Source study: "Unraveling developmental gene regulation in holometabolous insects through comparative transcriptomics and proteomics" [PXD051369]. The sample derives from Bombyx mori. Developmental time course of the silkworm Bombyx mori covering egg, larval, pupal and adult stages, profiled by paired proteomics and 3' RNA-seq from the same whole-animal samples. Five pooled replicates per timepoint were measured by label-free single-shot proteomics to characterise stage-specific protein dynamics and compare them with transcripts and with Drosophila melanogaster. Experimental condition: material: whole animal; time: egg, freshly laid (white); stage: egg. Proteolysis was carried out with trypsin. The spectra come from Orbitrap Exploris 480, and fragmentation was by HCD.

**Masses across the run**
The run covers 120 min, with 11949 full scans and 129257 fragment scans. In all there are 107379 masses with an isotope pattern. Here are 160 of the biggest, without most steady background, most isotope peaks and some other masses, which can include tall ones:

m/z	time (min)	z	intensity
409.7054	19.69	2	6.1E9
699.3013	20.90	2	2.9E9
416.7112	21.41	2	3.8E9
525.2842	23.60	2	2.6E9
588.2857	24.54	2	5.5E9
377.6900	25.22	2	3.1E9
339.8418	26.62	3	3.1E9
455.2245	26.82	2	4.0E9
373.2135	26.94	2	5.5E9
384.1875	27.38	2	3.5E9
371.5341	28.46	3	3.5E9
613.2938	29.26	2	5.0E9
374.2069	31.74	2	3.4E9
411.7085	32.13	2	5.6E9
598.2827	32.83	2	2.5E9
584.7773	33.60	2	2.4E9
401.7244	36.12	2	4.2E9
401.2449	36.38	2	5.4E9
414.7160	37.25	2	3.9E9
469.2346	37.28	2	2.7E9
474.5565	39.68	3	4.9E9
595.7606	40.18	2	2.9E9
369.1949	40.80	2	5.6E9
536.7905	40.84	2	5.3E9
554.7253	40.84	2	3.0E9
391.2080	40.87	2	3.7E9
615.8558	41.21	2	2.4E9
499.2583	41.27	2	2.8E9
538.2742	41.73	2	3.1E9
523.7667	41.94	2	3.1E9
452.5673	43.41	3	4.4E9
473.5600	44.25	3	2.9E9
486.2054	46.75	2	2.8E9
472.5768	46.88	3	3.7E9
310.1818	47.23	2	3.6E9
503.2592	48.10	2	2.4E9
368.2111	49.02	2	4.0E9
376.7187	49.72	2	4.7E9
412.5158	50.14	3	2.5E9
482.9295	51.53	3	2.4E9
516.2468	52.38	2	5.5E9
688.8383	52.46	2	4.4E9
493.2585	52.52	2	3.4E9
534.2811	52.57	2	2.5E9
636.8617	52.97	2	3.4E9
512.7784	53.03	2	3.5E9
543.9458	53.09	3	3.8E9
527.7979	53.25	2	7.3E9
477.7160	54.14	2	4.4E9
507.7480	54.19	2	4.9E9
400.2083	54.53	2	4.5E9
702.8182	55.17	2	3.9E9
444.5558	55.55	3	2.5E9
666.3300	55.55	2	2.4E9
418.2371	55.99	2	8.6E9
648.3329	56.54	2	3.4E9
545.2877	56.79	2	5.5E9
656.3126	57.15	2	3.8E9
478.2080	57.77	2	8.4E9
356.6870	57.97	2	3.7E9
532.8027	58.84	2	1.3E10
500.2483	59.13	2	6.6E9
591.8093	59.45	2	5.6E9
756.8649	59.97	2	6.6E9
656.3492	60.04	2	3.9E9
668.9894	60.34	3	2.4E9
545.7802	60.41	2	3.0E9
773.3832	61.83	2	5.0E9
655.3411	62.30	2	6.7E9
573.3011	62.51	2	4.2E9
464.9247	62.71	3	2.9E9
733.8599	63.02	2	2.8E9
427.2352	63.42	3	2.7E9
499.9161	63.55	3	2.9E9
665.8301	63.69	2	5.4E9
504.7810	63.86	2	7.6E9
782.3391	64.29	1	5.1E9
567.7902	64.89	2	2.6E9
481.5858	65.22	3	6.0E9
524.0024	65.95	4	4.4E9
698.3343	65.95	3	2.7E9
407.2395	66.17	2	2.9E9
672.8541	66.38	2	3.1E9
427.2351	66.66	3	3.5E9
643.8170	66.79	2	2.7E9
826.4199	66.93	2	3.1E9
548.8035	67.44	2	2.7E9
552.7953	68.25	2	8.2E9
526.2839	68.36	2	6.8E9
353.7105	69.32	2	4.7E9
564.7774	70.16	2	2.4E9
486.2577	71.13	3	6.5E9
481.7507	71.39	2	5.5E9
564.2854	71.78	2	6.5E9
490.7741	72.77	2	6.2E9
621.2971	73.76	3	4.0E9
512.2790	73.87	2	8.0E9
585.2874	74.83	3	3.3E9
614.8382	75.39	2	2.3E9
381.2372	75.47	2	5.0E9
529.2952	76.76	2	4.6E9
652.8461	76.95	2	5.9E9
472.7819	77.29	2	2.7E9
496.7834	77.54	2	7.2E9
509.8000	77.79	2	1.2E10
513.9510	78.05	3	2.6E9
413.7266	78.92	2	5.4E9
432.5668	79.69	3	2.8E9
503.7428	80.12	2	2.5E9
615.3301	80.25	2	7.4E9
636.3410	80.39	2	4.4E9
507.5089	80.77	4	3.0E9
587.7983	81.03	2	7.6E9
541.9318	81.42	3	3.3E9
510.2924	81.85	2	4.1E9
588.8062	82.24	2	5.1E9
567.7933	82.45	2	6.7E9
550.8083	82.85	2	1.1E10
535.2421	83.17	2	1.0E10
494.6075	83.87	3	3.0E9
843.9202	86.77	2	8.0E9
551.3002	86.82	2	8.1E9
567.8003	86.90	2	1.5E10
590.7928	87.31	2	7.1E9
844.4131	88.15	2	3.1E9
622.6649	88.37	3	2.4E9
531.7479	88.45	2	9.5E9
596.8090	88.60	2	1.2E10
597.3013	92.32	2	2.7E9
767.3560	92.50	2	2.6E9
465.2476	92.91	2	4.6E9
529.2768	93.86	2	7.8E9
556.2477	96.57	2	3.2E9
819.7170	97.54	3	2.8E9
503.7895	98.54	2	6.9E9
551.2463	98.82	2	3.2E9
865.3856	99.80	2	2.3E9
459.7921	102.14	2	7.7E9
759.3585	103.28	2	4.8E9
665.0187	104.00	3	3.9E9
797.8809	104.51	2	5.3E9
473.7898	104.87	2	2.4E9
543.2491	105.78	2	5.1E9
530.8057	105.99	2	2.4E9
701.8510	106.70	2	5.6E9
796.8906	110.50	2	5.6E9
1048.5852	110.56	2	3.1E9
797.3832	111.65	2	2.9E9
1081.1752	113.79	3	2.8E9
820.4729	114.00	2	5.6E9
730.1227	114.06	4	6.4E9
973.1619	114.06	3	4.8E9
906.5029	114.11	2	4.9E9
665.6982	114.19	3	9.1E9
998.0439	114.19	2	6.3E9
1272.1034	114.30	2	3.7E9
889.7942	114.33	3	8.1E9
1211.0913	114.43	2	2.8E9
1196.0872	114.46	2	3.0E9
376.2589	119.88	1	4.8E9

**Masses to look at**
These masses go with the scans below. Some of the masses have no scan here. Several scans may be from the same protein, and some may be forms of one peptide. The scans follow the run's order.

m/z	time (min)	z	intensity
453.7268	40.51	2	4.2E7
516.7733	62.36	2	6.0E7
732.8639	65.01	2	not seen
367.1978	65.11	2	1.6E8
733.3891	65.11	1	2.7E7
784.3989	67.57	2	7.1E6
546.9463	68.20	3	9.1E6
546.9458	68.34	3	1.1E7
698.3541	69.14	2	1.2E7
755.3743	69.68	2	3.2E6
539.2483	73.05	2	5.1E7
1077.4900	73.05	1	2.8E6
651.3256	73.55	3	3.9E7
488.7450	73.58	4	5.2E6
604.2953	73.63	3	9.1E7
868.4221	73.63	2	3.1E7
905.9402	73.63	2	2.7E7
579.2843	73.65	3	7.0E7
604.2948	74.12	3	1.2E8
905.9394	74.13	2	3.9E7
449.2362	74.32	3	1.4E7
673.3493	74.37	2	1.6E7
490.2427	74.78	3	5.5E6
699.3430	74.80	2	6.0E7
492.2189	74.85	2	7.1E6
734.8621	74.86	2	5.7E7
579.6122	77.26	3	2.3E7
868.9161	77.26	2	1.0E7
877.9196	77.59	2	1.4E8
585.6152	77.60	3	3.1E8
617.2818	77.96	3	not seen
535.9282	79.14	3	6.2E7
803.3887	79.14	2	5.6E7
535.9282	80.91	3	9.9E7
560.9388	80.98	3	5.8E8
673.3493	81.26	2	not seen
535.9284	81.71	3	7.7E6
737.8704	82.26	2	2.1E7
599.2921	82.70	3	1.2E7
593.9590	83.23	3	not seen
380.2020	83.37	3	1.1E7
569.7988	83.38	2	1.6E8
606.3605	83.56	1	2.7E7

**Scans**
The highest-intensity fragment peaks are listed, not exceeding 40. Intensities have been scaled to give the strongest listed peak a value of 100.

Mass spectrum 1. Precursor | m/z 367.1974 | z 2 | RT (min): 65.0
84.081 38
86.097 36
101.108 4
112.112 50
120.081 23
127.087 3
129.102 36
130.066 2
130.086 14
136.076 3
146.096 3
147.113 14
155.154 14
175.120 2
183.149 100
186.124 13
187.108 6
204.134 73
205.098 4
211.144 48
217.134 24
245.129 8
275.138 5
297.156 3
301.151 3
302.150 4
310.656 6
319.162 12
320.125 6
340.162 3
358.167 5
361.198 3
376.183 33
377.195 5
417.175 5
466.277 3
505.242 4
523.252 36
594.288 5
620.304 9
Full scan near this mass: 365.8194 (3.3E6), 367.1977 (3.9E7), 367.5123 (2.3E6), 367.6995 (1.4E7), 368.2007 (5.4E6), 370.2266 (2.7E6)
What each peak is:
147.113 → y1
204.134 → y2
319.162 → y3
376.183 → y4
523.252 → y5
594.288 → y6
211.144 → b2
129.102 → y1-H2O
130.086 → y1-NH3
186.124 → y2-H2O
187.108 → y2-NH3
301.151 → y3-H2O
505.242 → y5-H2O
112.112 → a1
183.149 → a2
205.098 → internal FG
320.125 → internal FGD
84.081 → imm. K-NH3
86.097 → imm. L/I
101.108 → imm. K
120.081 → imm. F
Leading candidate: [+26.0157]-LAFGDGK - good

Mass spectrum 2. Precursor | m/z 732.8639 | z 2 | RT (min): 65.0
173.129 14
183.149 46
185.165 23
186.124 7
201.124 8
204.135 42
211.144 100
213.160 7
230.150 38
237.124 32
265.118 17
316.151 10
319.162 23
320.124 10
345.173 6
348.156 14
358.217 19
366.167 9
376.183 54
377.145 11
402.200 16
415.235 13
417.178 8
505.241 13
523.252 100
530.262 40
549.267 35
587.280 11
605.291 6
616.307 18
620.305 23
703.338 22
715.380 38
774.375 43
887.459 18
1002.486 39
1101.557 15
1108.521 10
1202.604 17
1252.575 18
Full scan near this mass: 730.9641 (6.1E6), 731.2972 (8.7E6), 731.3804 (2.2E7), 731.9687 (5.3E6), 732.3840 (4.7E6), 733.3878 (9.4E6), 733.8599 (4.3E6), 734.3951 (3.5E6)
What each peak is: no assignments
Leading candidate: unassigned

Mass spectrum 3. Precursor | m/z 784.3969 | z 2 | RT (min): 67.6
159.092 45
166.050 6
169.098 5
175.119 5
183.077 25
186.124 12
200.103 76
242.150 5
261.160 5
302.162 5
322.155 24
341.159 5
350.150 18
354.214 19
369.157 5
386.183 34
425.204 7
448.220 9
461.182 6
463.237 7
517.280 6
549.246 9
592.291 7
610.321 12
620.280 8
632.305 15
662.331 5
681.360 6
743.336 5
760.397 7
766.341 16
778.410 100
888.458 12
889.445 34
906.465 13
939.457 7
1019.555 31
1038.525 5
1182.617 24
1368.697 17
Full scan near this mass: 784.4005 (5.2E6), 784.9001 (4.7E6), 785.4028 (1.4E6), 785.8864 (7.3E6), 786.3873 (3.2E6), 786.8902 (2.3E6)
What each peak is:
425.204 → y3
610.321 → y4
681.360 → y5
778.410 → y6
906.465 → y7
1019.555 → y8
1182.617 → y9
1368.697 → y10
200.103 → b2
386.183 → b3
549.246 → b4
662.331 → b5
760.397 → y6-H2O
888.458 → y7-H2O
889.445 → y7-NH3
183.077 → b2-NH3
369.157 → b3-NH3
169.098 → internal PA
242.150 → internal LQ
322.155 → internal WY-CO
350.150 → internal WY
354.214 → internal PAK[+57.0215]
463.237 → internal WYL
517.280 → internal PAK[+57.0215]Y
632.305 → internal PAK[+57.0215]YD
159.092 → imm. W
Leading candidate: AQWYLQPAK[+57.0215]YDK - good

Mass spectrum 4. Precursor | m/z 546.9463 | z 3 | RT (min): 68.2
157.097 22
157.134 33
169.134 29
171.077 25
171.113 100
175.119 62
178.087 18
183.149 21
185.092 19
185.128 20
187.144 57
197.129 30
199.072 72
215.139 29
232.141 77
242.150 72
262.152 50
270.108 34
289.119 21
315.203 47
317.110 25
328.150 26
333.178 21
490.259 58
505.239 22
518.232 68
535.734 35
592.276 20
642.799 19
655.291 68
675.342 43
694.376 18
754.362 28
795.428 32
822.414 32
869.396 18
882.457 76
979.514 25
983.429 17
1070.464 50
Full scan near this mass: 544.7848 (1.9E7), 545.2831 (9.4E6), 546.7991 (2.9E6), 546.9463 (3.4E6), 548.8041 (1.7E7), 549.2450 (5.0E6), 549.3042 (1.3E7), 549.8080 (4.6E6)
What each peak is:
175.119 → y1
232.141 → y2
518.232 → y5
655.291 → y6
328.150 → y6(2+)
754.362 → y7
983.429 → y9
1070.464 → y10
535.734 → y10(2+)
592.276 → y11(2+)
642.799 → y12(2+)
171.113 → b2
242.150 → b3
157.134 → internal LA-CO
185.128 → internal LA
187.144 → internal LT-CO
197.129 → internal LT-H2O
215.139 → internal LT
317.110 → internal SND
Leading candidate: GLALTLSNDVHGNDGR - firm

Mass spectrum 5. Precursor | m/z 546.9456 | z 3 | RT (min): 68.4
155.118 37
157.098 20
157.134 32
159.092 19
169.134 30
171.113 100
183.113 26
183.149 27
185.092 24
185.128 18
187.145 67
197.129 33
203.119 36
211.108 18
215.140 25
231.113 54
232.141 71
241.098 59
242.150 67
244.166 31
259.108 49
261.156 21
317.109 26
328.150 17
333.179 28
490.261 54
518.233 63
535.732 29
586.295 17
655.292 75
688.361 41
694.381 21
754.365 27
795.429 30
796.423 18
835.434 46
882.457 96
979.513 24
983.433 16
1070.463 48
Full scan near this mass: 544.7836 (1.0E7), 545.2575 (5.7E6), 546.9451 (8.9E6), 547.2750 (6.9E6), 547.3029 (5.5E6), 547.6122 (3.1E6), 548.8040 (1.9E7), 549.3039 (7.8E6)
The same precursor as scan 4 and at about the same time. Shared peaks include that scan's y2, y5, y6, y6(2+), y7, y9, y10 and y10(2+).
What each peak is:
232.141 → y2
518.233 → y5
655.292 → y6
328.150 → y6(2+)
754.365 → y7
983.433 → y9
1070.463 → y10
535.732 → y10(2+)
171.113 → b2
242.150 → b3
317.109 → internal SND
Leading candidate: GLALTLSNDVHGNDGR - firm

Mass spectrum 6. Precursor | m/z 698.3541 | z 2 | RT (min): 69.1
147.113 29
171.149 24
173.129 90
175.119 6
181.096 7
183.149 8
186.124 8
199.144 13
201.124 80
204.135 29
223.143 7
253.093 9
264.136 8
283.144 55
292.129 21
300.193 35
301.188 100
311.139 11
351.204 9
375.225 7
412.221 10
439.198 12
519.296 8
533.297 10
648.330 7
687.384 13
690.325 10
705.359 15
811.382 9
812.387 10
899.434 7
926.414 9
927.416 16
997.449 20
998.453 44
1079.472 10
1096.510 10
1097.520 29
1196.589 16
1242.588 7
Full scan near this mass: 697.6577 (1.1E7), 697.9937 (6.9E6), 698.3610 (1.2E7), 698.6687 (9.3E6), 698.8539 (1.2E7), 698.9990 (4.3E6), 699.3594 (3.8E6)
What each peak is:
147.113 → y1
375.225 → y3
533.297 → y5
811.382 → y7
926.414 → y8
997.449 → y9
1096.510 → y10
201.124 → b2
300.193 → b3
173.129 → a2
812.387 → y7 isotope
Leading candidate: SIVVADYDSAVEK - firm

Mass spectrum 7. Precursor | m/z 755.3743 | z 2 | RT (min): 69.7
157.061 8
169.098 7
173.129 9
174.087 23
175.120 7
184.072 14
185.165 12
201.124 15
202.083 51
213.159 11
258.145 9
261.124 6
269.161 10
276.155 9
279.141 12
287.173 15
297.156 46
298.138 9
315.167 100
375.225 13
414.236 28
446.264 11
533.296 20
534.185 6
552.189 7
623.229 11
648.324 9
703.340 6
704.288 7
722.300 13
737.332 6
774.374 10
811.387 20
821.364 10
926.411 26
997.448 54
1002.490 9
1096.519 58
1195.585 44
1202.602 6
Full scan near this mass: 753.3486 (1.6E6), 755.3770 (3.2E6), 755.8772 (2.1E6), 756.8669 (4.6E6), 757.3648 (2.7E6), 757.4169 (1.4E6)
Against scan 6, the neutral mass is about 114.04 Da heavier. Shared peaks include that scan's y3, y5, y7, y8, y9 and y10. Shifted by that mass: scan 6's b2 to 315.167 (b3 here), b3 to 414.236 (b4 here).
What each peak is:
276.155 → y2
375.225 → y3
446.264 → y4
533.296 → y5
648.324 → y6
811.387 → y7
926.411 → y8
997.448 → y9
1096.519 → y10
1195.585 → y11
202.083 → b2
315.167 → b3
414.236 → b4
258.145 → y2-H2O
184.072 → b2-H2O
297.156 → b3-H2O
298.138 → b3-NH3
174.087 → a2
287.173 → a3
173.129 → internal SI-CO
185.165 → internal IV-CO
201.124 → internal SI
213.159 → internal IV
Leading candidate: NSIVVADYDSAVEK - firm

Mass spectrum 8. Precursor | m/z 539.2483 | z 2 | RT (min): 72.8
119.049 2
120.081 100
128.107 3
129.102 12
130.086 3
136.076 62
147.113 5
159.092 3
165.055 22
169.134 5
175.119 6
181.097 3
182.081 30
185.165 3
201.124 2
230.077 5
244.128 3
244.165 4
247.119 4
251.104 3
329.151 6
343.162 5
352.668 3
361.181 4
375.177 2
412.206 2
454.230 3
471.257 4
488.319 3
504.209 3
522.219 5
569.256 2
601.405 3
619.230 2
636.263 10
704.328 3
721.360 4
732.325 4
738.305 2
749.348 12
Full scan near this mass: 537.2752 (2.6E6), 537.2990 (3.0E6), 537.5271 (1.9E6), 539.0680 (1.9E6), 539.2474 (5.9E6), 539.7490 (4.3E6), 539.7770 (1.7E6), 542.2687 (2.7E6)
What each peak is:
182.081 → y1
329.151 → y2
522.219 → b4
636.263 → b5
749.348 → b6
375.177 → b6(2+)
504.209 → b4-H2O
619.230 → b5-NH3
732.325 → b6-NH3
251.104 → a2
230.077 → internal DN
244.128 → internal DK
343.162 → internal DNL
471.257 → internal KDNL
120.081 → imm. F
136.076 → imm. Y
Leading candidate: YDKDNLFY - good

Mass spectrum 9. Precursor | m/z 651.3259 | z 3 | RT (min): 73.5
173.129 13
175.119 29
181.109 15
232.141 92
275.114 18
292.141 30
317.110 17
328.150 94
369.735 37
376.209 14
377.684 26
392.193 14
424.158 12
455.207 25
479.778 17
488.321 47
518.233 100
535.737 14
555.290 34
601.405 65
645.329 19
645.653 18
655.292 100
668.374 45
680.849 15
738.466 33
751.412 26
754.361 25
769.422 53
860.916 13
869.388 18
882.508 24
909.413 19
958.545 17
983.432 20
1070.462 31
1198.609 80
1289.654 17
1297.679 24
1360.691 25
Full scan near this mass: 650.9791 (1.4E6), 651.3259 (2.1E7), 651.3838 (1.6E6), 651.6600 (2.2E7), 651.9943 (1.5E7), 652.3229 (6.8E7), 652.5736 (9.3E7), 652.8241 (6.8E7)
What each peak is:
175.119 → y1
232.141 → y2
518.233 → y5
655.292 → y6
328.150 → y6(2+)
754.361 → y7
377.684 → y7(2+)
869.388 → y8
983.432 → y9
1070.462 → y10
535.737 → y10(2+)
555.290 → b5
668.374 → b6
769.422 → b7
882.508 → b8
1198.609 → b11
1297.679 → b12
860.916 → b16(2+)
751.412 → b7-H2O
376.209 → b7-H2O(2+)
645.329 → precursor-H2O(3+)
645.653 → precursor-NH3(3+)
317.110 → internal SND
424.158 → internal HGND
Leading candidate: [+42.0106]-RDGLALTLSNDVHGNDGR - tentative

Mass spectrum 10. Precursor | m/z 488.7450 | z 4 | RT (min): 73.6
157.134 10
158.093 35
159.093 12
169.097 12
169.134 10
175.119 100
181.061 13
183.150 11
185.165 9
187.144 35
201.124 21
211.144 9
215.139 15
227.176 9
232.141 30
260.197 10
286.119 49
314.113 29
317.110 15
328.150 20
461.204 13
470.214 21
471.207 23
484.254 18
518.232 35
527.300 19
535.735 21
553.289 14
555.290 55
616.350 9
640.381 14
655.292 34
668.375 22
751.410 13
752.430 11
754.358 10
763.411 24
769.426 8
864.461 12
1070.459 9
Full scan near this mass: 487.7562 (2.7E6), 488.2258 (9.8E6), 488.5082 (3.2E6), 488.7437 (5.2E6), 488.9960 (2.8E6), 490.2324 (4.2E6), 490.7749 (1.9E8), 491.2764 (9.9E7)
Against scan 4, the neutral mass is about 313.13 Da heavier. Shared peaks include that scan's y1, y2, y5, y6, y6(2+), y7, y10 and y10(2+). Moved by the same mass: scan 4's b2 to 484.254 (b4 here), b3 to 555.290 (b5 here).
What each peak is:
175.119 → y1
232.141 → y2
518.232 → y5
655.292 → y6
328.150 → y6(2+)
754.358 → y7
1070.459 → y10
535.735 → y10(2+)
484.254 → b4
555.290 → b5
668.375 → b6
769.426 → b7
158.093 → y1-NH3
751.410 → b7-H2O
640.381 → a6
187.144 → internal LT-CO
201.124 → internal LS
215.139 → internal LT
317.110 → internal SND
Leading candidate: [+42.0106]-RDGLALTLSNDVHGNDGR - good

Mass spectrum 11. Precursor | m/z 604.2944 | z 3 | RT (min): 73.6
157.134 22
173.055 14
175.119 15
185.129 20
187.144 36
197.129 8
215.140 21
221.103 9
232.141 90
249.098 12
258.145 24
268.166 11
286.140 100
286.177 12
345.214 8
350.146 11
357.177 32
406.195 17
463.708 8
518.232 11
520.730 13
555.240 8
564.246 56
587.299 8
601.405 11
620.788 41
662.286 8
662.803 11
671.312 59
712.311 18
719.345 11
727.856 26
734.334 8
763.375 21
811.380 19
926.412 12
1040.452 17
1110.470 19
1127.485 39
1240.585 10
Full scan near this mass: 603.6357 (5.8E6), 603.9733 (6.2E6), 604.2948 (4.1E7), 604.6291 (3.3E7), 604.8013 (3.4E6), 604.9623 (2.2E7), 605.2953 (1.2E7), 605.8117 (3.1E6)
Against scan 4, the neutral mass is about 172.04 Da heavier. The peaks in common include that scan's y1, y2 and y5. Moved by the same mass: scan 4's y7 to 926.412 (y8 here).
What each peak is:
175.119 → y1
232.141 → y2
518.232 → y5
712.311 → y6
811.380 → y7
406.195 → y7(2+)
926.412 → y8
463.708 → y8(2+)
1040.452 → y9
520.730 → y9(2+)
1127.485 → y10
564.246 → y10(2+)
620.788 → y11(2+)
671.312 → y12(2+)
727.856 → y13(2+)
763.375 → y14(2+)
173.055 → b2
286.140 → b3
357.177 → b4
555.240 → y10-H2O(2+)
662.803 → y12-NH3(2+)
719.345 → y13-NH3(2+)
258.145 → a3
157.134 → internal LA-CO
185.129 → internal LA
187.144 → internal LT-CO
197.129 → internal LT-H2O
215.140 → internal LT
268.166 → internal ALT-H2O
286.177 → internal ALT
Leading candidate: DGLALTLSNDVH[+57.0215]GNDGR - fair

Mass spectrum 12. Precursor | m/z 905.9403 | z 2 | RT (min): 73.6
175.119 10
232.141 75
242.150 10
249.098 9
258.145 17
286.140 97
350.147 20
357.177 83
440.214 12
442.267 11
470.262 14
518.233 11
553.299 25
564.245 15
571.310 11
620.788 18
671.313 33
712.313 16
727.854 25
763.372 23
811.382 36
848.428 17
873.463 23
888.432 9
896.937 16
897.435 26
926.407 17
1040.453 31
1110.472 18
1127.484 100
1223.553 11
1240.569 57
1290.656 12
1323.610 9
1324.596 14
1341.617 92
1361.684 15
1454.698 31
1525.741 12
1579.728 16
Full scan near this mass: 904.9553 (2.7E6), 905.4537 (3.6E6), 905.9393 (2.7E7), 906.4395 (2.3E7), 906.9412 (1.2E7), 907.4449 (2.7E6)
Relative to scan 4, this peptide measures about 172.05 Da heavier. The peaks in common include scan 4's y1, y2 and y5. Shifted by that mass: scan 4's y7 to 926.407 (y8 here).
What each peak is:
175.119 → y1
232.141 → y2
518.233 → y5
712.313 → y6
811.382 → y7
926.407 → y8
1040.453 → y9
1127.484 → y10
564.245 → y10(2+)
1240.569 → y11
620.788 → y11(2+)
1341.617 → y12
671.313 → y12(2+)
1454.698 → y13
727.854 → y13(2+)
1525.741 → y14
763.372 → y14(2+)
848.428 → y16(2+)
286.140 → b3
357.177 → b4
470.262 → b5
571.310 → b6
1579.728 → b15
1223.553 → y11-NH3
1323.610 → y12-H2O
1324.596 → y12-NH3
553.299 → b6-H2O
258.145 → a3
442.267 → a5
896.937 → precursor-H2O(2+)
242.150 → internal GLA
897.435 → precursor-H2O(2+) isotope
Leading candidate: DGLALTLSNDVH[+57.0215]GNDGR - fair

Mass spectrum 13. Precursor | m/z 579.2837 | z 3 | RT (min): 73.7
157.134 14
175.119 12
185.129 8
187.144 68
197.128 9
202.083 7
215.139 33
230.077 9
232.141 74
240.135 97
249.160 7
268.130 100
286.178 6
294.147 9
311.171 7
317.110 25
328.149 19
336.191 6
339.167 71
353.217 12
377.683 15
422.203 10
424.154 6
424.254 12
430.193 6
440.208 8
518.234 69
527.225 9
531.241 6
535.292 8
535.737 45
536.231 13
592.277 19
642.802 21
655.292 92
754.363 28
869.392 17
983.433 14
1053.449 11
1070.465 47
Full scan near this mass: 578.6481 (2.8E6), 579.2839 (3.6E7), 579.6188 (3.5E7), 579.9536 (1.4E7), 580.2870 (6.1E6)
Against scan 4, the neutral mass is about 97.01 Da heavier. Recurring here: that scan's y6, y6(2+), y7, y9, y10, y10(2+), y11(2+) and y12(2+). Shifted by that mass: scan 4's b2 to 268.130 (b3 here), b3 to 339.167 (b4 here).
What each peak is:
175.119 → y1
232.141 → y2
518.234 → y5
655.292 → y6
328.149 → y6(2+)
754.363 → y7
377.683 → y7(2+)
869.392 → y8
983.433 → y9
1070.465 → y10
535.737 → y10(2+)
592.277 → y11(2+)
642.802 → y12(2+)
268.130 → b3
339.167 → b4
527.225 → y10-NH3(2+)
535.292 → b6-H2O
240.135 → a3
311.171 → a4
157.134 → internal LA-CO
185.129 → internal LA
187.144 → internal LT-CO
197.128 → internal LT-H2O
202.083 → internal SN
215.139 → internal LT
230.077 → internal ND
286.178 → internal ALT
317.110 → internal SND
430.193 → internal LSND
Leading candidate: D[-18.0106]GLALTLSNDVHGNDGR - good

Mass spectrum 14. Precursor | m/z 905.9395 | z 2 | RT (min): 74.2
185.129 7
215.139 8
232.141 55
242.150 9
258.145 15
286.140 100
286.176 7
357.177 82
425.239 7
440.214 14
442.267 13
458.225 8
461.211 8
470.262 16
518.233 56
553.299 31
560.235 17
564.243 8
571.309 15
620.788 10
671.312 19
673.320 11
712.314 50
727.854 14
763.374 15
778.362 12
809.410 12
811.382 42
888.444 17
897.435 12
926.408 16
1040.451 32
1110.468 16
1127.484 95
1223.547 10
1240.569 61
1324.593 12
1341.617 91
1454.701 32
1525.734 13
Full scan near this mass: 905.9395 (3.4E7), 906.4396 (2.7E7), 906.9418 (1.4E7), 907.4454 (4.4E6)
Against scan 4, this peptide measures about 172.05 Da heavier. Shared peaks include scan 4's y2 and y5. Shifted by that mass: scan 4's y7 to 926.408 (y8 here).
What each peak is:
232.141 → y2
461.211 → y4
518.233 → y5
712.314 → y6
811.382 → y7
926.408 → y8
1040.451 → y9
1127.484 → y10
564.243 → y10(2+)
1240.569 → y11
620.788 → y11(2+)
1341.617 → y12
671.312 → y12(2+)
1454.701 → y13
727.854 → y13(2+)
1525.734 → y14
763.374 → y14(2+)
286.140 → b3
357.177 → b4
470.262 → b5
571.309 → b6
1110.468 → y10-NH3
1223.547 → y11-NH3
1324.593 → y12-NH3
553.299 → b6-H2O
258.145 → a3
442.267 → a5
185.129 → internal LA
215.139 → internal LT
242.150 → internal GLA
286.176 → internal ALT
Leading candidate: DGLALTLSNDVH[+57.0215]GNDGR - good

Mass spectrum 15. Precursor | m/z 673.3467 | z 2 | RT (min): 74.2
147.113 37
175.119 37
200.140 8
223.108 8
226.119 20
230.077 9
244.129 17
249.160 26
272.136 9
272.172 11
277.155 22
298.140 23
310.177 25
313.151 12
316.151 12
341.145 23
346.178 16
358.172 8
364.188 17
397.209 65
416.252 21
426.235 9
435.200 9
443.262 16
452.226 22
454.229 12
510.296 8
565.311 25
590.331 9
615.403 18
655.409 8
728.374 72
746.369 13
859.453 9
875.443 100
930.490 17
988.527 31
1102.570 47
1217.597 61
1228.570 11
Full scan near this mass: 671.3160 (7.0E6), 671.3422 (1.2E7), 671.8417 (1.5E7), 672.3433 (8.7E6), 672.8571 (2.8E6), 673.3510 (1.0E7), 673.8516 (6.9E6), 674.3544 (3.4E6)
What each peak is:
175.119 → y1
452.226 → y3
565.311 → y4
728.374 → y5
875.443 → y6
988.527 → y7
1102.570 → y8
1217.597 → y9
244.129 → b2
358.172 → b3
272.136 → y2-NH3
435.200 → y3-NH3
226.119 → b2-H2O
341.145 → b3-NH3
454.229 → b4-NH3
230.077 → internal DN
249.160 → internal YI-CO
277.155 → internal YI
Leading candidate: KDNLFYIYNR - firm

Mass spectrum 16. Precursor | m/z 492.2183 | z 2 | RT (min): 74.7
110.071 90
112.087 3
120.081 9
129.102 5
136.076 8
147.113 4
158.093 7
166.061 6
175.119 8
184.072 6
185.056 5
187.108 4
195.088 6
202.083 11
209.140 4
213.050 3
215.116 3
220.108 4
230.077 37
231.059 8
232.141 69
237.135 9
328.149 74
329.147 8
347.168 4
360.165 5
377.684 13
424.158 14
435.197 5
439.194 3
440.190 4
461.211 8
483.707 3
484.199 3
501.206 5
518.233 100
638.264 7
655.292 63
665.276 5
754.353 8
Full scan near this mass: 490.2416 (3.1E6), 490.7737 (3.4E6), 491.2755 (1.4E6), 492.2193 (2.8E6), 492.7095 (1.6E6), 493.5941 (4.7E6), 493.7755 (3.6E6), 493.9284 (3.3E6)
Relative to scan 5, this peptide measures about 655.39 Da lighter. Shared peaks include that scan's y2, y5, y6, y6(2+) and y7.
What each peak is:
175.119 → y1
232.141 → y2
347.168 → y3
461.211 → y4
518.233 → y5
655.292 → y6
328.149 → y6(2+)
754.353 → y7
377.684 → y7(2+)
435.197 → y8(2+)
230.077 → b2
329.147 → b3
158.093 → y1-NH3
215.116 → y2-NH3
501.206 → y5-NH3
638.264 → y6-NH3
213.050 → b2-NH3
202.083 → a2
483.707 → precursor-NH3(2+)
195.088 → internal HG
209.140 → internal VH-CO
237.135 → internal VH
424.158 → internal HGND
110.071 → imm. H
112.087 → imm. R-NH3
Leading candidate: NDVHGNDGR - firm

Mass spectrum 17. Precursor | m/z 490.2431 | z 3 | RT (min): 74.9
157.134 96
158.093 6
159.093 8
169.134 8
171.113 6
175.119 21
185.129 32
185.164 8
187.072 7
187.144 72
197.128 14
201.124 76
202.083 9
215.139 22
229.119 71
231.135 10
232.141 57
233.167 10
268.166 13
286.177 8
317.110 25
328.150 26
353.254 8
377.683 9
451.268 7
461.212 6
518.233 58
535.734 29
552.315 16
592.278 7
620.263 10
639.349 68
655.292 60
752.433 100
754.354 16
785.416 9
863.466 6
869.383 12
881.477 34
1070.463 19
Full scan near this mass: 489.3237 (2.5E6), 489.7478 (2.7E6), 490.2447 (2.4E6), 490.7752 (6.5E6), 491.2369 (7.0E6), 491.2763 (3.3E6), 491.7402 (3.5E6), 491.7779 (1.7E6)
Compared with scan 5, this peptide measures about 170.11 Da lighter. Recurring here: scan 5's y2, y5, y6, y6(2+), y7, y10 and y10(2+).
What each peak is:
175.119 → y1
232.141 → y2
461.212 → y4
518.233 → y5
655.292 → y6
328.150 → y6(2+)
754.354 → y7
377.683 → y7(2+)
869.383 → y8
1070.463 → y10
535.734 → y10(2+)
592.278 → y11(2+)
185.129 → b2
286.177 → b3
158.093 → y1-NH3
268.166 → b3-H2O
157.134 → a2
187.144 → internal LT-CO
197.128 → internal LT-H2O
201.124 → internal LS
202.083 → internal SN
215.139 → internal LT
317.110 → internal SND
Leading candidate: ALTLSNDVHGNDGR - firm

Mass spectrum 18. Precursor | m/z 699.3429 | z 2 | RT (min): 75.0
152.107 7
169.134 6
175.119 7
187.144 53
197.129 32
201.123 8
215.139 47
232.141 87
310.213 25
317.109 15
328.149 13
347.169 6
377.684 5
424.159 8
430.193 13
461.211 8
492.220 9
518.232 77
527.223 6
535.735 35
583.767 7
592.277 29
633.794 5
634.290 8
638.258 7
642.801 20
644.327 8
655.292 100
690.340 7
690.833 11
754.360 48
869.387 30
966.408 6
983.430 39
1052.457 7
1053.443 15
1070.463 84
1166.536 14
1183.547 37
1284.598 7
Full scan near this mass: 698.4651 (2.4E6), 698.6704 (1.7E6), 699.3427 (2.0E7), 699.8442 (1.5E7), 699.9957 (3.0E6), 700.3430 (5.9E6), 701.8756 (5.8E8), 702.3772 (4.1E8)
Against scan 17, the neutral mass is about 71.04 Da lighter. The two peak together, so the shorter may have broken off the longer in the ion source. Recurring here: that scan's y6, y6(2+), y7, y7(2+), y8, y10, y10(2+) and y11(2+). Shifted by that mass: scan 17's b3 to 215.139 (b2 here).
What each peak is:
175.119 → y1
232.141 → y2
347.169 → y3
461.211 → y4
518.232 → y5
655.292 → y6
328.149 → y6(2+)
754.360 → y7
377.684 → y7(2+)
869.387 → y8
983.430 → y9
492.220 → y9(2+)
1070.463 → y10
535.735 → y10(2+)
1183.547 → y11
592.277 → y11(2+)
1284.598 → y12
642.801 → y12(2+)
215.139 → b2
644.327 → b6
1166.536 → b11
966.408 → y9-NH3
1052.457 → y10-H2O
1053.443 → y10-NH3
527.223 → y10-NH3(2+)
633.794 → y12-H2O(2+)
634.290 → y12-NH3(2+)
197.129 → b2-H2O
310.213 → b3-H2O
187.144 → a2
690.340 → precursor-H2O(2+)
690.833 → precursor-NH3(2+)
201.123 → internal LS
317.109 → internal SND
424.159 → internal HGND
430.193 → internal LSND
Leading candidate: LTLSNDVHGNDGR - firm

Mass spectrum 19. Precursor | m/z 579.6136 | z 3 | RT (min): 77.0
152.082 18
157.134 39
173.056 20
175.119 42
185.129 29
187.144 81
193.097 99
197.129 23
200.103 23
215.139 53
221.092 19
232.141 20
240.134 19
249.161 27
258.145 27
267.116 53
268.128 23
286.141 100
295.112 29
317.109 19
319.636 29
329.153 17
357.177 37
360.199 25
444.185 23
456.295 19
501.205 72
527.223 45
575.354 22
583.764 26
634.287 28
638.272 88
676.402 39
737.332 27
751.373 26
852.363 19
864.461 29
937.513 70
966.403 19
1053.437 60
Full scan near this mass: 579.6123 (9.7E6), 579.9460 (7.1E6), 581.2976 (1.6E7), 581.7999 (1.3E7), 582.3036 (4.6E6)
Relative to scan 14, the neutral mass is about 74.05 Da lighter. Shared peaks include scan 14's b3, b4 and y2. Moved by the same mass: that scan's y5 to 444.185 (y4 here), y7 to 737.332, y8 to 852.363, y9 to 966.403, y10 to 1053.437.
What each peak is:
175.119 → y1
232.141 → y2
444.185 → y4
501.205 → y5
319.636 → y6(2+)
737.332 → y7
852.363 → y8
966.403 → y9
1053.437 → y10
527.223 → y10(2+)
583.764 → y11(2+)
634.287 → y12(2+)
173.056 → b2
286.141 → b3
357.177 → b4
268.128 → b3-H2O
258.145 → a3
157.134 → internal LA-CO
185.129 → internal LA
187.144 → internal LT-CO
197.129 → internal LT-H2O
215.139 → internal LT
317.109 → internal SND
Leading candidate: DGLALTLSNDVHGN[-17.0265]DGR - fair

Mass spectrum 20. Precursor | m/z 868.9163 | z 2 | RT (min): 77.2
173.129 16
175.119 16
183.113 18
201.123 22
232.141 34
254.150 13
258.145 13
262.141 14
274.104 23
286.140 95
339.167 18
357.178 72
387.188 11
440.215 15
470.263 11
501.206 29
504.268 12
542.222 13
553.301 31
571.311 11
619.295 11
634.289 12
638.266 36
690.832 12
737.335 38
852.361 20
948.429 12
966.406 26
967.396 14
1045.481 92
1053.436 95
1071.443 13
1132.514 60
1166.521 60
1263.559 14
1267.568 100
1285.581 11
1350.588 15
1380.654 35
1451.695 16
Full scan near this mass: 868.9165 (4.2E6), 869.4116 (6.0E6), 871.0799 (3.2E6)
Compared with scan 14, this peptide measures about 74.05 Da lighter. Recurring here: scan 14's b3, b4, b5, b6 and y2. Moved by the same mass: scan 14's y6 to 638.266, y7 to 737.335, y8 to 852.361, y9 to 966.406, y10 to 1053.436.
What each peak is:
175.119 → y1
232.141 → y2
501.206 → y5
638.266 → y6
737.335 → y7
852.361 → y8
966.406 → y9
1053.436 → y10
1166.521 → y11
1267.568 → y12
634.289 → y12(2+)
1380.654 → y13
690.832 → y13(2+)
1451.695 → y14
286.140 → b3
357.178 → b4
470.263 → b5
571.311 → b6
339.167 → b4-H2O
553.301 → b6-H2O
258.145 → a3
173.129 → internal LS-CO
183.113 → internal LS-H2O
201.123 → internal LS
Leading candidate: DGLALTLSNDVHGN[-17.0265]DGR - fair

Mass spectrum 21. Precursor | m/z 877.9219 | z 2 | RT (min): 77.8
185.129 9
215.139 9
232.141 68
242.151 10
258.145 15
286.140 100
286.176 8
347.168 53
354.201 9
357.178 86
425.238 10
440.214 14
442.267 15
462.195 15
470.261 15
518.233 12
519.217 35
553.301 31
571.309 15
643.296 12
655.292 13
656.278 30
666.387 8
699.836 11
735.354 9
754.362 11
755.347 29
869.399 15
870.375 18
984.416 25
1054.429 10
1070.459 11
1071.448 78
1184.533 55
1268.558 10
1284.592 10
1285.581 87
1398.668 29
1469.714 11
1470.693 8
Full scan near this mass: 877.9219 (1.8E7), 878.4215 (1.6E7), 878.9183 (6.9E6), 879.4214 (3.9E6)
Against scan 14, this peptide measures about 56.04 Da lighter. Recurring here: that scan's b3, b4, b5, b6 and y2. Moved by the same mass: scan 14's y5 to 462.195 (y4 here), y6 to 656.278, y7 to 755.347, y8 to 870.375, y9 to 984.416.
What each peak is:
232.141 → y2
347.168 → y3
462.195 → y4
519.217 → y5
656.278 → y6
755.347 → y7
870.375 → y8
984.416 → y9
1071.448 → y10
1184.533 → y11
1285.581 → y12
643.296 → y12(2+)
1398.668 → y13
699.836 → y13(2+)
1469.714 → y14
735.354 → y14(2+)
286.140 → b3
357.178 → b4
470.261 → b5
571.309 → b6
1054.429 → y10-NH3
1268.558 → y12-NH3
553.301 → b6-H2O
666.387 → b7-H2O
258.145 → a3
442.267 → a5
869.399 → precursor-NH3(2+)
185.129 → internal LA
215.139 → internal LT
242.151 → internal GLA
286.176 → internal ALT
Leading candidate: DGLALTLSNDVHGN[+0.9840]DGR - firm

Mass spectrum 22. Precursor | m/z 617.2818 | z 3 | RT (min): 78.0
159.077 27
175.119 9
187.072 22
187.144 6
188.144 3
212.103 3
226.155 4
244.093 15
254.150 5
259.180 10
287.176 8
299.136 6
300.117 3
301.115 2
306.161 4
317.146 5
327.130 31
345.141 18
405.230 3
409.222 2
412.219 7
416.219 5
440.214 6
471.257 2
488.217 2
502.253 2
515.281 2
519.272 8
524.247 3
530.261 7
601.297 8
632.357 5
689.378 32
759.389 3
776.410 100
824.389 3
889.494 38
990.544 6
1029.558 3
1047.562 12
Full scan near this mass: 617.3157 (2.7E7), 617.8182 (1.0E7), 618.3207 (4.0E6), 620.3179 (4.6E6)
What each peak is:
175.119 → y1
409.222 → y3
524.247 → y4
824.389 → y7
212.103 → b2
Leading candidate: PNGDHMAFGVNSVDSFR - fair

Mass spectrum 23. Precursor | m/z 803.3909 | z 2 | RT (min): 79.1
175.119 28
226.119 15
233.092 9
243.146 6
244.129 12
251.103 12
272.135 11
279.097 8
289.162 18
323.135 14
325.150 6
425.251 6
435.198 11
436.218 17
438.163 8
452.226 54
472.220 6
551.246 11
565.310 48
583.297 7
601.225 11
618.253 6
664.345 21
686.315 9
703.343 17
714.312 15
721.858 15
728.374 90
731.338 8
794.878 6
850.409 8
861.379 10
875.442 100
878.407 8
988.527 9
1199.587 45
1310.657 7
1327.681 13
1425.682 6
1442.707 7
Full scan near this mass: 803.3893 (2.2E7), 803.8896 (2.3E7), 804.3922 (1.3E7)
Compared with scan 15, this peptide measures about 260.09 Da heavier. The peaks in common include that scan's y1, y3, y4, y5, y6 and y7. Shifted by that mass: that scan's b3 to 618.253 (b5 here).
What each peak is:
175.119 → y1
289.162 → y2
452.226 → y3
565.310 → y4
728.374 → y5
875.442 → y6
988.527 → y7
1199.587 → y9
1327.681 → y10
664.345 → y10(2+)
1442.707 → y11
721.858 → y11(2+)
279.097 → b2
618.253 → b5
731.338 → b6
878.407 → b7
272.135 → y2-NH3
435.198 → y3-NH3
1310.657 → y10-NH3
1425.682 → y11-NH3
601.225 → b5-NH3
714.312 → b6-NH3
861.379 → b7-NH3
251.103 → a2
703.343 → a6
850.409 → a7
794.878 → precursor-NH3(2+)
226.119 → internal KD[-18.0106]
244.129 → internal DK
325.150 → internal D[-18.0106]NL
472.220 → internal D[-18.0106]NLF
Leading candidate: YDKD[-18.0106]NLFYIYNR - good

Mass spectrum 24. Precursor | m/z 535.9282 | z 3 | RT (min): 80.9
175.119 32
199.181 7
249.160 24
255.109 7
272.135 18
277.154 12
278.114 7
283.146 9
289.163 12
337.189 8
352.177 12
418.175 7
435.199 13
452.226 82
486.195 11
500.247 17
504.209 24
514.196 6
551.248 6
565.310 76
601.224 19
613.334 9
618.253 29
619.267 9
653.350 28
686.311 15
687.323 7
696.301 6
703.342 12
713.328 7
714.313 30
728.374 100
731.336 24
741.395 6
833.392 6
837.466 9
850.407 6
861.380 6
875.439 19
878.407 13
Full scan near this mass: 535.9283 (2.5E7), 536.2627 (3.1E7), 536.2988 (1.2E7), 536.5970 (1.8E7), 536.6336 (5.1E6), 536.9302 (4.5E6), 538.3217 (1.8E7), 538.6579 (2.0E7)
What each peak is:
175.119 → y1
289.163 → y2
452.226 → y3
565.310 → y4
728.374 → y5
875.439 → y6
504.209 → b4
618.253 → b5
731.336 → b6
878.407 → b7
272.135 → y2-NH3
435.199 → y3-NH3
486.195 → b4-H2O
601.224 → b5-NH3
713.328 → b6-H2O
714.313 → b6-NH3
861.380 → b7-NH3
703.342 → a6
850.407 → a7
249.160 → internal YI-CO
277.154 → internal YI
278.114 → internal YN
Leading candidate: YD[-18.0106]KDNLFYIYNR - tentative; YDKD[-18.0106]NLFYIYNR - tentative
These differ only in where the modification sits.

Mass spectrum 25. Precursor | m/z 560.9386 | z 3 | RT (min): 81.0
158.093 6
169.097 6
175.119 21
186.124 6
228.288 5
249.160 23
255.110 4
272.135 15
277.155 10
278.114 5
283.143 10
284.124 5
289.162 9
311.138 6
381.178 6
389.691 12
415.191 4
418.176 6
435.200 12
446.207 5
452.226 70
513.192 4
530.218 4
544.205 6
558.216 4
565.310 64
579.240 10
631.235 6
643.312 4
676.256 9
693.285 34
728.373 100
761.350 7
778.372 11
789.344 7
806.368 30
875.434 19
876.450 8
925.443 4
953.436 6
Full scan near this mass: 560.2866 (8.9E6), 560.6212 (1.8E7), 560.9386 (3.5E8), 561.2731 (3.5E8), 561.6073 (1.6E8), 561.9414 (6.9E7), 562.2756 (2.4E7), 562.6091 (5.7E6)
What each peak is:
175.119 → y1
289.162 → y2
452.226 → y3
565.310 → y4
728.373 → y5
875.434 → y6
579.240 → b4
693.285 → b5
806.368 → b6
953.436 → b7
158.093 → y1-NH3
272.135 → y2-NH3
435.200 → y3-NH3
446.207 → b3-H2O
676.256 → b5-NH3
789.344 → b6-NH3
778.372 → a6
925.443 → a7
249.160 → internal YI-CO
277.155 → internal YI
278.114 → internal YN
283.143 → internal FY-CO
311.138 → internal FY
415.191 → internal K[+57.0215]DN
530.218 → internal DK[+57.0215]DN
Leading candidate: YDK[+57.0215]DNLFYIYNR - tentative; [+57.0215]-YDKDNLFYIYNR - speculative
These differ only in where the modification sits.

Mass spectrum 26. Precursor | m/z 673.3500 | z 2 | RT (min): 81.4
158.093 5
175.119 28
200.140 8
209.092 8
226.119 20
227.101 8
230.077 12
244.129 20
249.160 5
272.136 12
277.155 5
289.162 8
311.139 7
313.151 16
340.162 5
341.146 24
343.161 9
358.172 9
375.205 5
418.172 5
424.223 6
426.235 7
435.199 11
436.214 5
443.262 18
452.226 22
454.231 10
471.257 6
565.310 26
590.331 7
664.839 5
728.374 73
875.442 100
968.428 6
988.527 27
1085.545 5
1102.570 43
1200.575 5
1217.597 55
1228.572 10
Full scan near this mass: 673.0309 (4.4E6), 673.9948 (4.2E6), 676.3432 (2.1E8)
The same precursor as scan 15, but 7 min later. The peaks in common include that scan's y1, y3, y4, y5, y6, y7, y8 and y9.
What each peak is:
175.119 → y1
289.162 → y2
452.226 → y3
565.310 → y4
728.374 → y5
875.442 → y6
988.527 → y7
1102.570 → y8
1217.597 → y9
244.129 → b2
358.172 → b3
471.257 → b4
158.093 → y1-NH3
272.136 → y2-NH3
435.199 → y3-NH3
1085.545 → y8-NH3
1200.575 → y9-NH3
226.119 → b2-H2O
227.101 → b2-NH3
340.162 → b3-H2O
341.146 → b3-NH3
454.231 → b4-NH3
443.262 → a4
664.839 → precursor-NH3(2+)
230.077 → internal DN
249.160 → internal YI-CO
277.155 → internal YI
311.139 → internal FY
343.161 → internal DNL
375.205 → internal NLF
424.223 → internal LFY
Leading candidate: KDNLFYIYNR - firm

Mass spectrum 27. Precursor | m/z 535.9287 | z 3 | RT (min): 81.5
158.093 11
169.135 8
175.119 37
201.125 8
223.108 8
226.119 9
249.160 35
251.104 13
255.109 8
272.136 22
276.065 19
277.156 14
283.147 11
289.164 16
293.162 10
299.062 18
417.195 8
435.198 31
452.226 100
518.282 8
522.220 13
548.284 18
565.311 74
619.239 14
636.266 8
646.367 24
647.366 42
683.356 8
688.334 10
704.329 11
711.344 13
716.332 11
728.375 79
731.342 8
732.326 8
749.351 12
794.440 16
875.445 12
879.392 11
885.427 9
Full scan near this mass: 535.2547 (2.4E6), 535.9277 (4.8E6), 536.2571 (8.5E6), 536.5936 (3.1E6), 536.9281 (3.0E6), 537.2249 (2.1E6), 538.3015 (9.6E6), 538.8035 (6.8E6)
What each peak is: no assignments
Leading candidate: no reliable match

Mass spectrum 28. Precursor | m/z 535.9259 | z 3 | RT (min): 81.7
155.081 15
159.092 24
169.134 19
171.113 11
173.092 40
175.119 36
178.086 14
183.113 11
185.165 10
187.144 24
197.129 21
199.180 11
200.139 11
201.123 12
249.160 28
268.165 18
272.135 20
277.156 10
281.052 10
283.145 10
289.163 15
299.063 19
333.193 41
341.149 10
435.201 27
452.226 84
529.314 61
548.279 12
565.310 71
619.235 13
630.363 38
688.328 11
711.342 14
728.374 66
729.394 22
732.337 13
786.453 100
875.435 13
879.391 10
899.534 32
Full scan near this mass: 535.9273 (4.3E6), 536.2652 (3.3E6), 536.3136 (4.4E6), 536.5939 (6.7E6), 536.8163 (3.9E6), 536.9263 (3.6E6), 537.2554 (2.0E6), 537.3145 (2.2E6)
What each peak is:
175.119 → y1
289.163 → y2
452.226 → y3
565.310 → y4
728.374 → y5
875.435 → y6
272.135 → y2-NH3
435.201 → y3-NH3
548.279 → y4-NH3
711.342 → y5-NH3
341.149 → internal DKD[-18.0106]
Leading candidate: YDKD[-18.0106]NLFYIYNR - speculative; YD[-18.0106]KDNLFYIYNR - speculative
These differ only in where the modification sits.

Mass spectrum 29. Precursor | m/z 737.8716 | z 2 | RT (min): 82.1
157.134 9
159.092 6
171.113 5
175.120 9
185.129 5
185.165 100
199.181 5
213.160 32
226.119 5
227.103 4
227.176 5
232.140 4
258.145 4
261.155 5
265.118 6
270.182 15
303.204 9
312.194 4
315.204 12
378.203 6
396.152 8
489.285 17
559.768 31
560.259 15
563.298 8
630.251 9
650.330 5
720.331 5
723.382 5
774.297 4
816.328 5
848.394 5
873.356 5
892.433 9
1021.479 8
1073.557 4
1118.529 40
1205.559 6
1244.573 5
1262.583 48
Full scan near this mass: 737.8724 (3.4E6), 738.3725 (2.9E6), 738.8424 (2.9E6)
What each peak is: no assignments
Leading candidate: no reliable match

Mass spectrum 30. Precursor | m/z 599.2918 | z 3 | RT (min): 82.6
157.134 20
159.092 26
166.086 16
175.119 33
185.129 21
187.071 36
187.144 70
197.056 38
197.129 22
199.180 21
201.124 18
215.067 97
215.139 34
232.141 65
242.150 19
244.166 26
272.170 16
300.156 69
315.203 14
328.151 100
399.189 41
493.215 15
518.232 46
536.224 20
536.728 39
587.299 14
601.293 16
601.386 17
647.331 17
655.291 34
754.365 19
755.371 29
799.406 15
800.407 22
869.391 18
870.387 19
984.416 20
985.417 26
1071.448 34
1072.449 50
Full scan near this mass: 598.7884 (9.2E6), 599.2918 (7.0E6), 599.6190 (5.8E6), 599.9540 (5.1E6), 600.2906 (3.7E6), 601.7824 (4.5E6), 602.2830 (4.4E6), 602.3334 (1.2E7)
Compared with scan 10, this peptide measures about 156.10 Da lighter. Shared peaks include scan 10's y1, y2, y5, y6 and y7. Shifted by that mass: that scan's b4 to 328.151 (b3 here), b5 to 399.189 (b4 here).
What each peak is:
175.119 → y1
232.141 → y2
518.232 → y5
655.291 → y6
754.365 → y7
869.391 → y8
215.067 → b2
328.151 → b3
399.189 → b4
197.056 → b2-H2O
187.071 → a2
300.156 → a3
157.134 → internal LA-CO
185.129 → internal LA
187.144 → internal LT-CO
197.129 → internal LT-H2O
201.124 → internal LS
215.139 → internal LT
242.150 → internal GLA
870.387 → y8 isotope
Leading candidate: [+42.0106]-DGLALTLSNDVHGNDGR - good

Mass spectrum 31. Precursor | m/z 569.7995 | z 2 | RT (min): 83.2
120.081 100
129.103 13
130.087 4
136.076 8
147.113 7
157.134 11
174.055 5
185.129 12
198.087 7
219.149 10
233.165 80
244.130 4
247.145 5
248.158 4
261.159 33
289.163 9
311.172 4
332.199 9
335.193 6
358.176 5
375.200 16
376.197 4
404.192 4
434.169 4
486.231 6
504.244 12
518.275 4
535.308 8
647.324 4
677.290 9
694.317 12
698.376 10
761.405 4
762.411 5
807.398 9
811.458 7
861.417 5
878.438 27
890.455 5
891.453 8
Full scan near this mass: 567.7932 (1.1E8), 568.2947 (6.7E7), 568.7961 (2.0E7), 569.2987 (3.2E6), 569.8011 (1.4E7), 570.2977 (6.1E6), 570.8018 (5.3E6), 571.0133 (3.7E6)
What each peak is:
147.113 → y1
375.200 → y3
504.244 → y4
694.317 → y5
807.398 → y6
261.159 → b2
332.199 → b3
878.438 → b7
129.103 → y1-H2O
130.087 → y1-NH3
244.130 → y2-NH3
358.176 → y3-NH3
486.231 → y4-H2O
677.290 → y5-NH3
861.417 → b7-NH3
233.165 → a2
157.134 → internal IA-CO
185.129 → internal IA
434.169 → internal W[+3.9949]EN
120.081 → imm. F
Leading candidate: FIALW[+3.9949]ENNK - good

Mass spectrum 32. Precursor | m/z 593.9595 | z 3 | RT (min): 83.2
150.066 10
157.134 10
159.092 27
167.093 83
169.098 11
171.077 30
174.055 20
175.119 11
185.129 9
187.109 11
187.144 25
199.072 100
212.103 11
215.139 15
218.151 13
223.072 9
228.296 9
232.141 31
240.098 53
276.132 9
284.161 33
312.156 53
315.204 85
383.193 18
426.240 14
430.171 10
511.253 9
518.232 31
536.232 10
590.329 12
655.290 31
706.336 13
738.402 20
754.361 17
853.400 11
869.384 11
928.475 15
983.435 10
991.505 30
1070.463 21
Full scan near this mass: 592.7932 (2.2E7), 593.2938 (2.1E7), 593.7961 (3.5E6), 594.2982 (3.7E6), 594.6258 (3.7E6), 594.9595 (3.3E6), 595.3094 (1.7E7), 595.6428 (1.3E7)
Against scan 30, this peptide measures about 16.00 Da lighter. Shared peaks include scan 30's y1, y2, y5, y6, y7 and y8. Shifted by that mass: that scan's b2 to 199.072, b3 to 312.156, b4 to 383.193.
What each peak is:
175.119 → y1
232.141 → y2
518.232 → y5
655.290 → y6
754.361 → y7
869.384 → y8
983.435 → y9
1070.463 → y10
199.072 → b2
312.156 → b3
383.193 → b4
171.077 → a2
284.161 → a3
157.134 → internal LA-CO
185.129 → internal LA
187.144 → internal LT-CO
215.139 → internal LT
Leading candidate: [+26.0157]-DGLALTLSNDVHGNDGR - good

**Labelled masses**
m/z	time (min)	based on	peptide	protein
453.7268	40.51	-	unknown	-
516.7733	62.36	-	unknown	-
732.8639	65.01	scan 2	unknown	-
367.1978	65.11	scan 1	[+26.0157]-LAFGDGK	a variant or close relative of LP3
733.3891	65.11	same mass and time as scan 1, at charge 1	[+26.0157]-LAFGDGK	a variant or close relative of LP3
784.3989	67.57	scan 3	AQWYLQPAK[+57.0215]YDK	a variant or close relative of LP3
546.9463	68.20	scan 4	GLALTLSNDVHGNDGR	a variant or close relative of LP3
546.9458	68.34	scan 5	GLALTLSNDVHGNDGR	a variant or close relative of LP3
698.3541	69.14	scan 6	SIVVADYDSAVEK	a variant or close relative of LP3
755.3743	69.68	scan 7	NSIVVADYDSAVEK	a variant or close relative of LP3
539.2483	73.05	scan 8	YDKDNLFY	a variant or close relative of LP3
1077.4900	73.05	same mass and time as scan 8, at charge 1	YDKDNLFY	a variant or close relative of LP3
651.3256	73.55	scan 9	[+42.0106]-RDGLALTLSNDVHGNDGR (only a guess)	a variant or close relative of LP3, if the peptide is right
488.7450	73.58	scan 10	[+42.0106]-RDGLALTLSNDVHGNDGR	a variant or close relative of LP3
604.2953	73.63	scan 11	DGLALTLSNDVH[+57.0215]GNDGR (uncertain)	a variant or close relative of LP3, if the peptide is right
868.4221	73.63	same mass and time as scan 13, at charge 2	D[-18.0106]GLALTLSNDVHGNDGR	a variant or close relative of LP3
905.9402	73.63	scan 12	DGLALTLSNDVH[+57.0215]GNDGR (uncertain)	a variant or close relative of LP3, if the peptide is right
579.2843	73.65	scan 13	D[-18.0106]GLALTLSNDVHGNDGR	a variant or close relative of LP3
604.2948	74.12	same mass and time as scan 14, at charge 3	DGLALTLSNDVH[+57.0215]GNDGR	a variant or close relative of LP3
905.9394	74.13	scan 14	DGLALTLSNDVH[+57.0215]GNDGR	a variant or close relative of LP3
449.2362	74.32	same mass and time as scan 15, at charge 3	KDNLFYIYNR	a variant or close relative of LP3
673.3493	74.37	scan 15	KDNLFYIYNR	a variant or close relative of LP3
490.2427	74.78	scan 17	ALTLSNDVHGNDGR	a variant or close relative of LP3
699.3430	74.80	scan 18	LTLSNDVHGNDGR	a variant or close relative of LP3
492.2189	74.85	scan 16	NDVHGNDGR	a variant or close relative of LP3
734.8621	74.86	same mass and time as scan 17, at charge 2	ALTLSNDVHGNDGR	a variant or close relative of LP3
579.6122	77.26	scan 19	DGLALTLSNDVHGN[-17.0265]DGR (uncertain)	a variant or close relative of LP3, if the peptide is right
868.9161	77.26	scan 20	DGLALTLSNDVHGN[-17.0265]DGR (uncertain)	a variant or close relative of LP3, if the peptide is right
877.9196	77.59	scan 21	DGLALTLSNDVHGN[+0.9840]DGR	a variant or close relative of LP3
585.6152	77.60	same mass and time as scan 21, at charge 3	DGLALTLSNDVHGN[+0.9840]DGR	a variant or close relative of LP3
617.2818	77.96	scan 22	PNGDHMAFGVNSVDSFR (uncertain)	a variant or close relative of LP3, if the peptide is right
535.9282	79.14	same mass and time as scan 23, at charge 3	YDKD[-18.0106]NLFYIYNR	a variant or close relative of LP3
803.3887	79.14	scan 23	YDKD[-18.0106]NLFYIYNR	a variant or close relative of LP3
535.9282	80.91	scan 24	YD[-18.0106]KDNLFYIYNR (site uncertain)	a variant or close relative of LP3
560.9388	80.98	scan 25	YDK[+57.0215]DNLFYIYNR (only a guess)	a variant or close relative of LP3, if the peptide is right
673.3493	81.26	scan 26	KDNLFYIYNR	a variant or close relative of LP3
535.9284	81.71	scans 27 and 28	YDKD[-18.0106]NLFYIYNR (only a guess)	a variant or close relative of LP3, if the peptide is right
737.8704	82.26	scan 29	unknown	-
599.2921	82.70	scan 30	[+42.0106]-DGLALTLSNDVHGNDGR	a variant or close relative of LP3
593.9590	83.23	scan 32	[+26.0157]-DGLALTLSNDVHGNDGR	a variant or close relative of LP3
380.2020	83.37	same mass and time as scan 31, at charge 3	FIALW[+3.9949]ENNK	a variant or close relative of LP3
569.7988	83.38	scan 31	FIALW[+3.9949]ENNK	a variant or close relative of LP3
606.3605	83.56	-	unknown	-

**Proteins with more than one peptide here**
- Scans 1, 3, 4, 5, 6, 7, 8, 10, 13, 14, 15, 16, 17, 18, 21, 23, 24, 26, 30, 31 and 32: 14 peptides of Low molecular mass lipoprotein 3 (LP3, Q00802) or of its close relatives. Scans 9, 11, 12, 19, 20, 22, 25 and 28 may belong here too.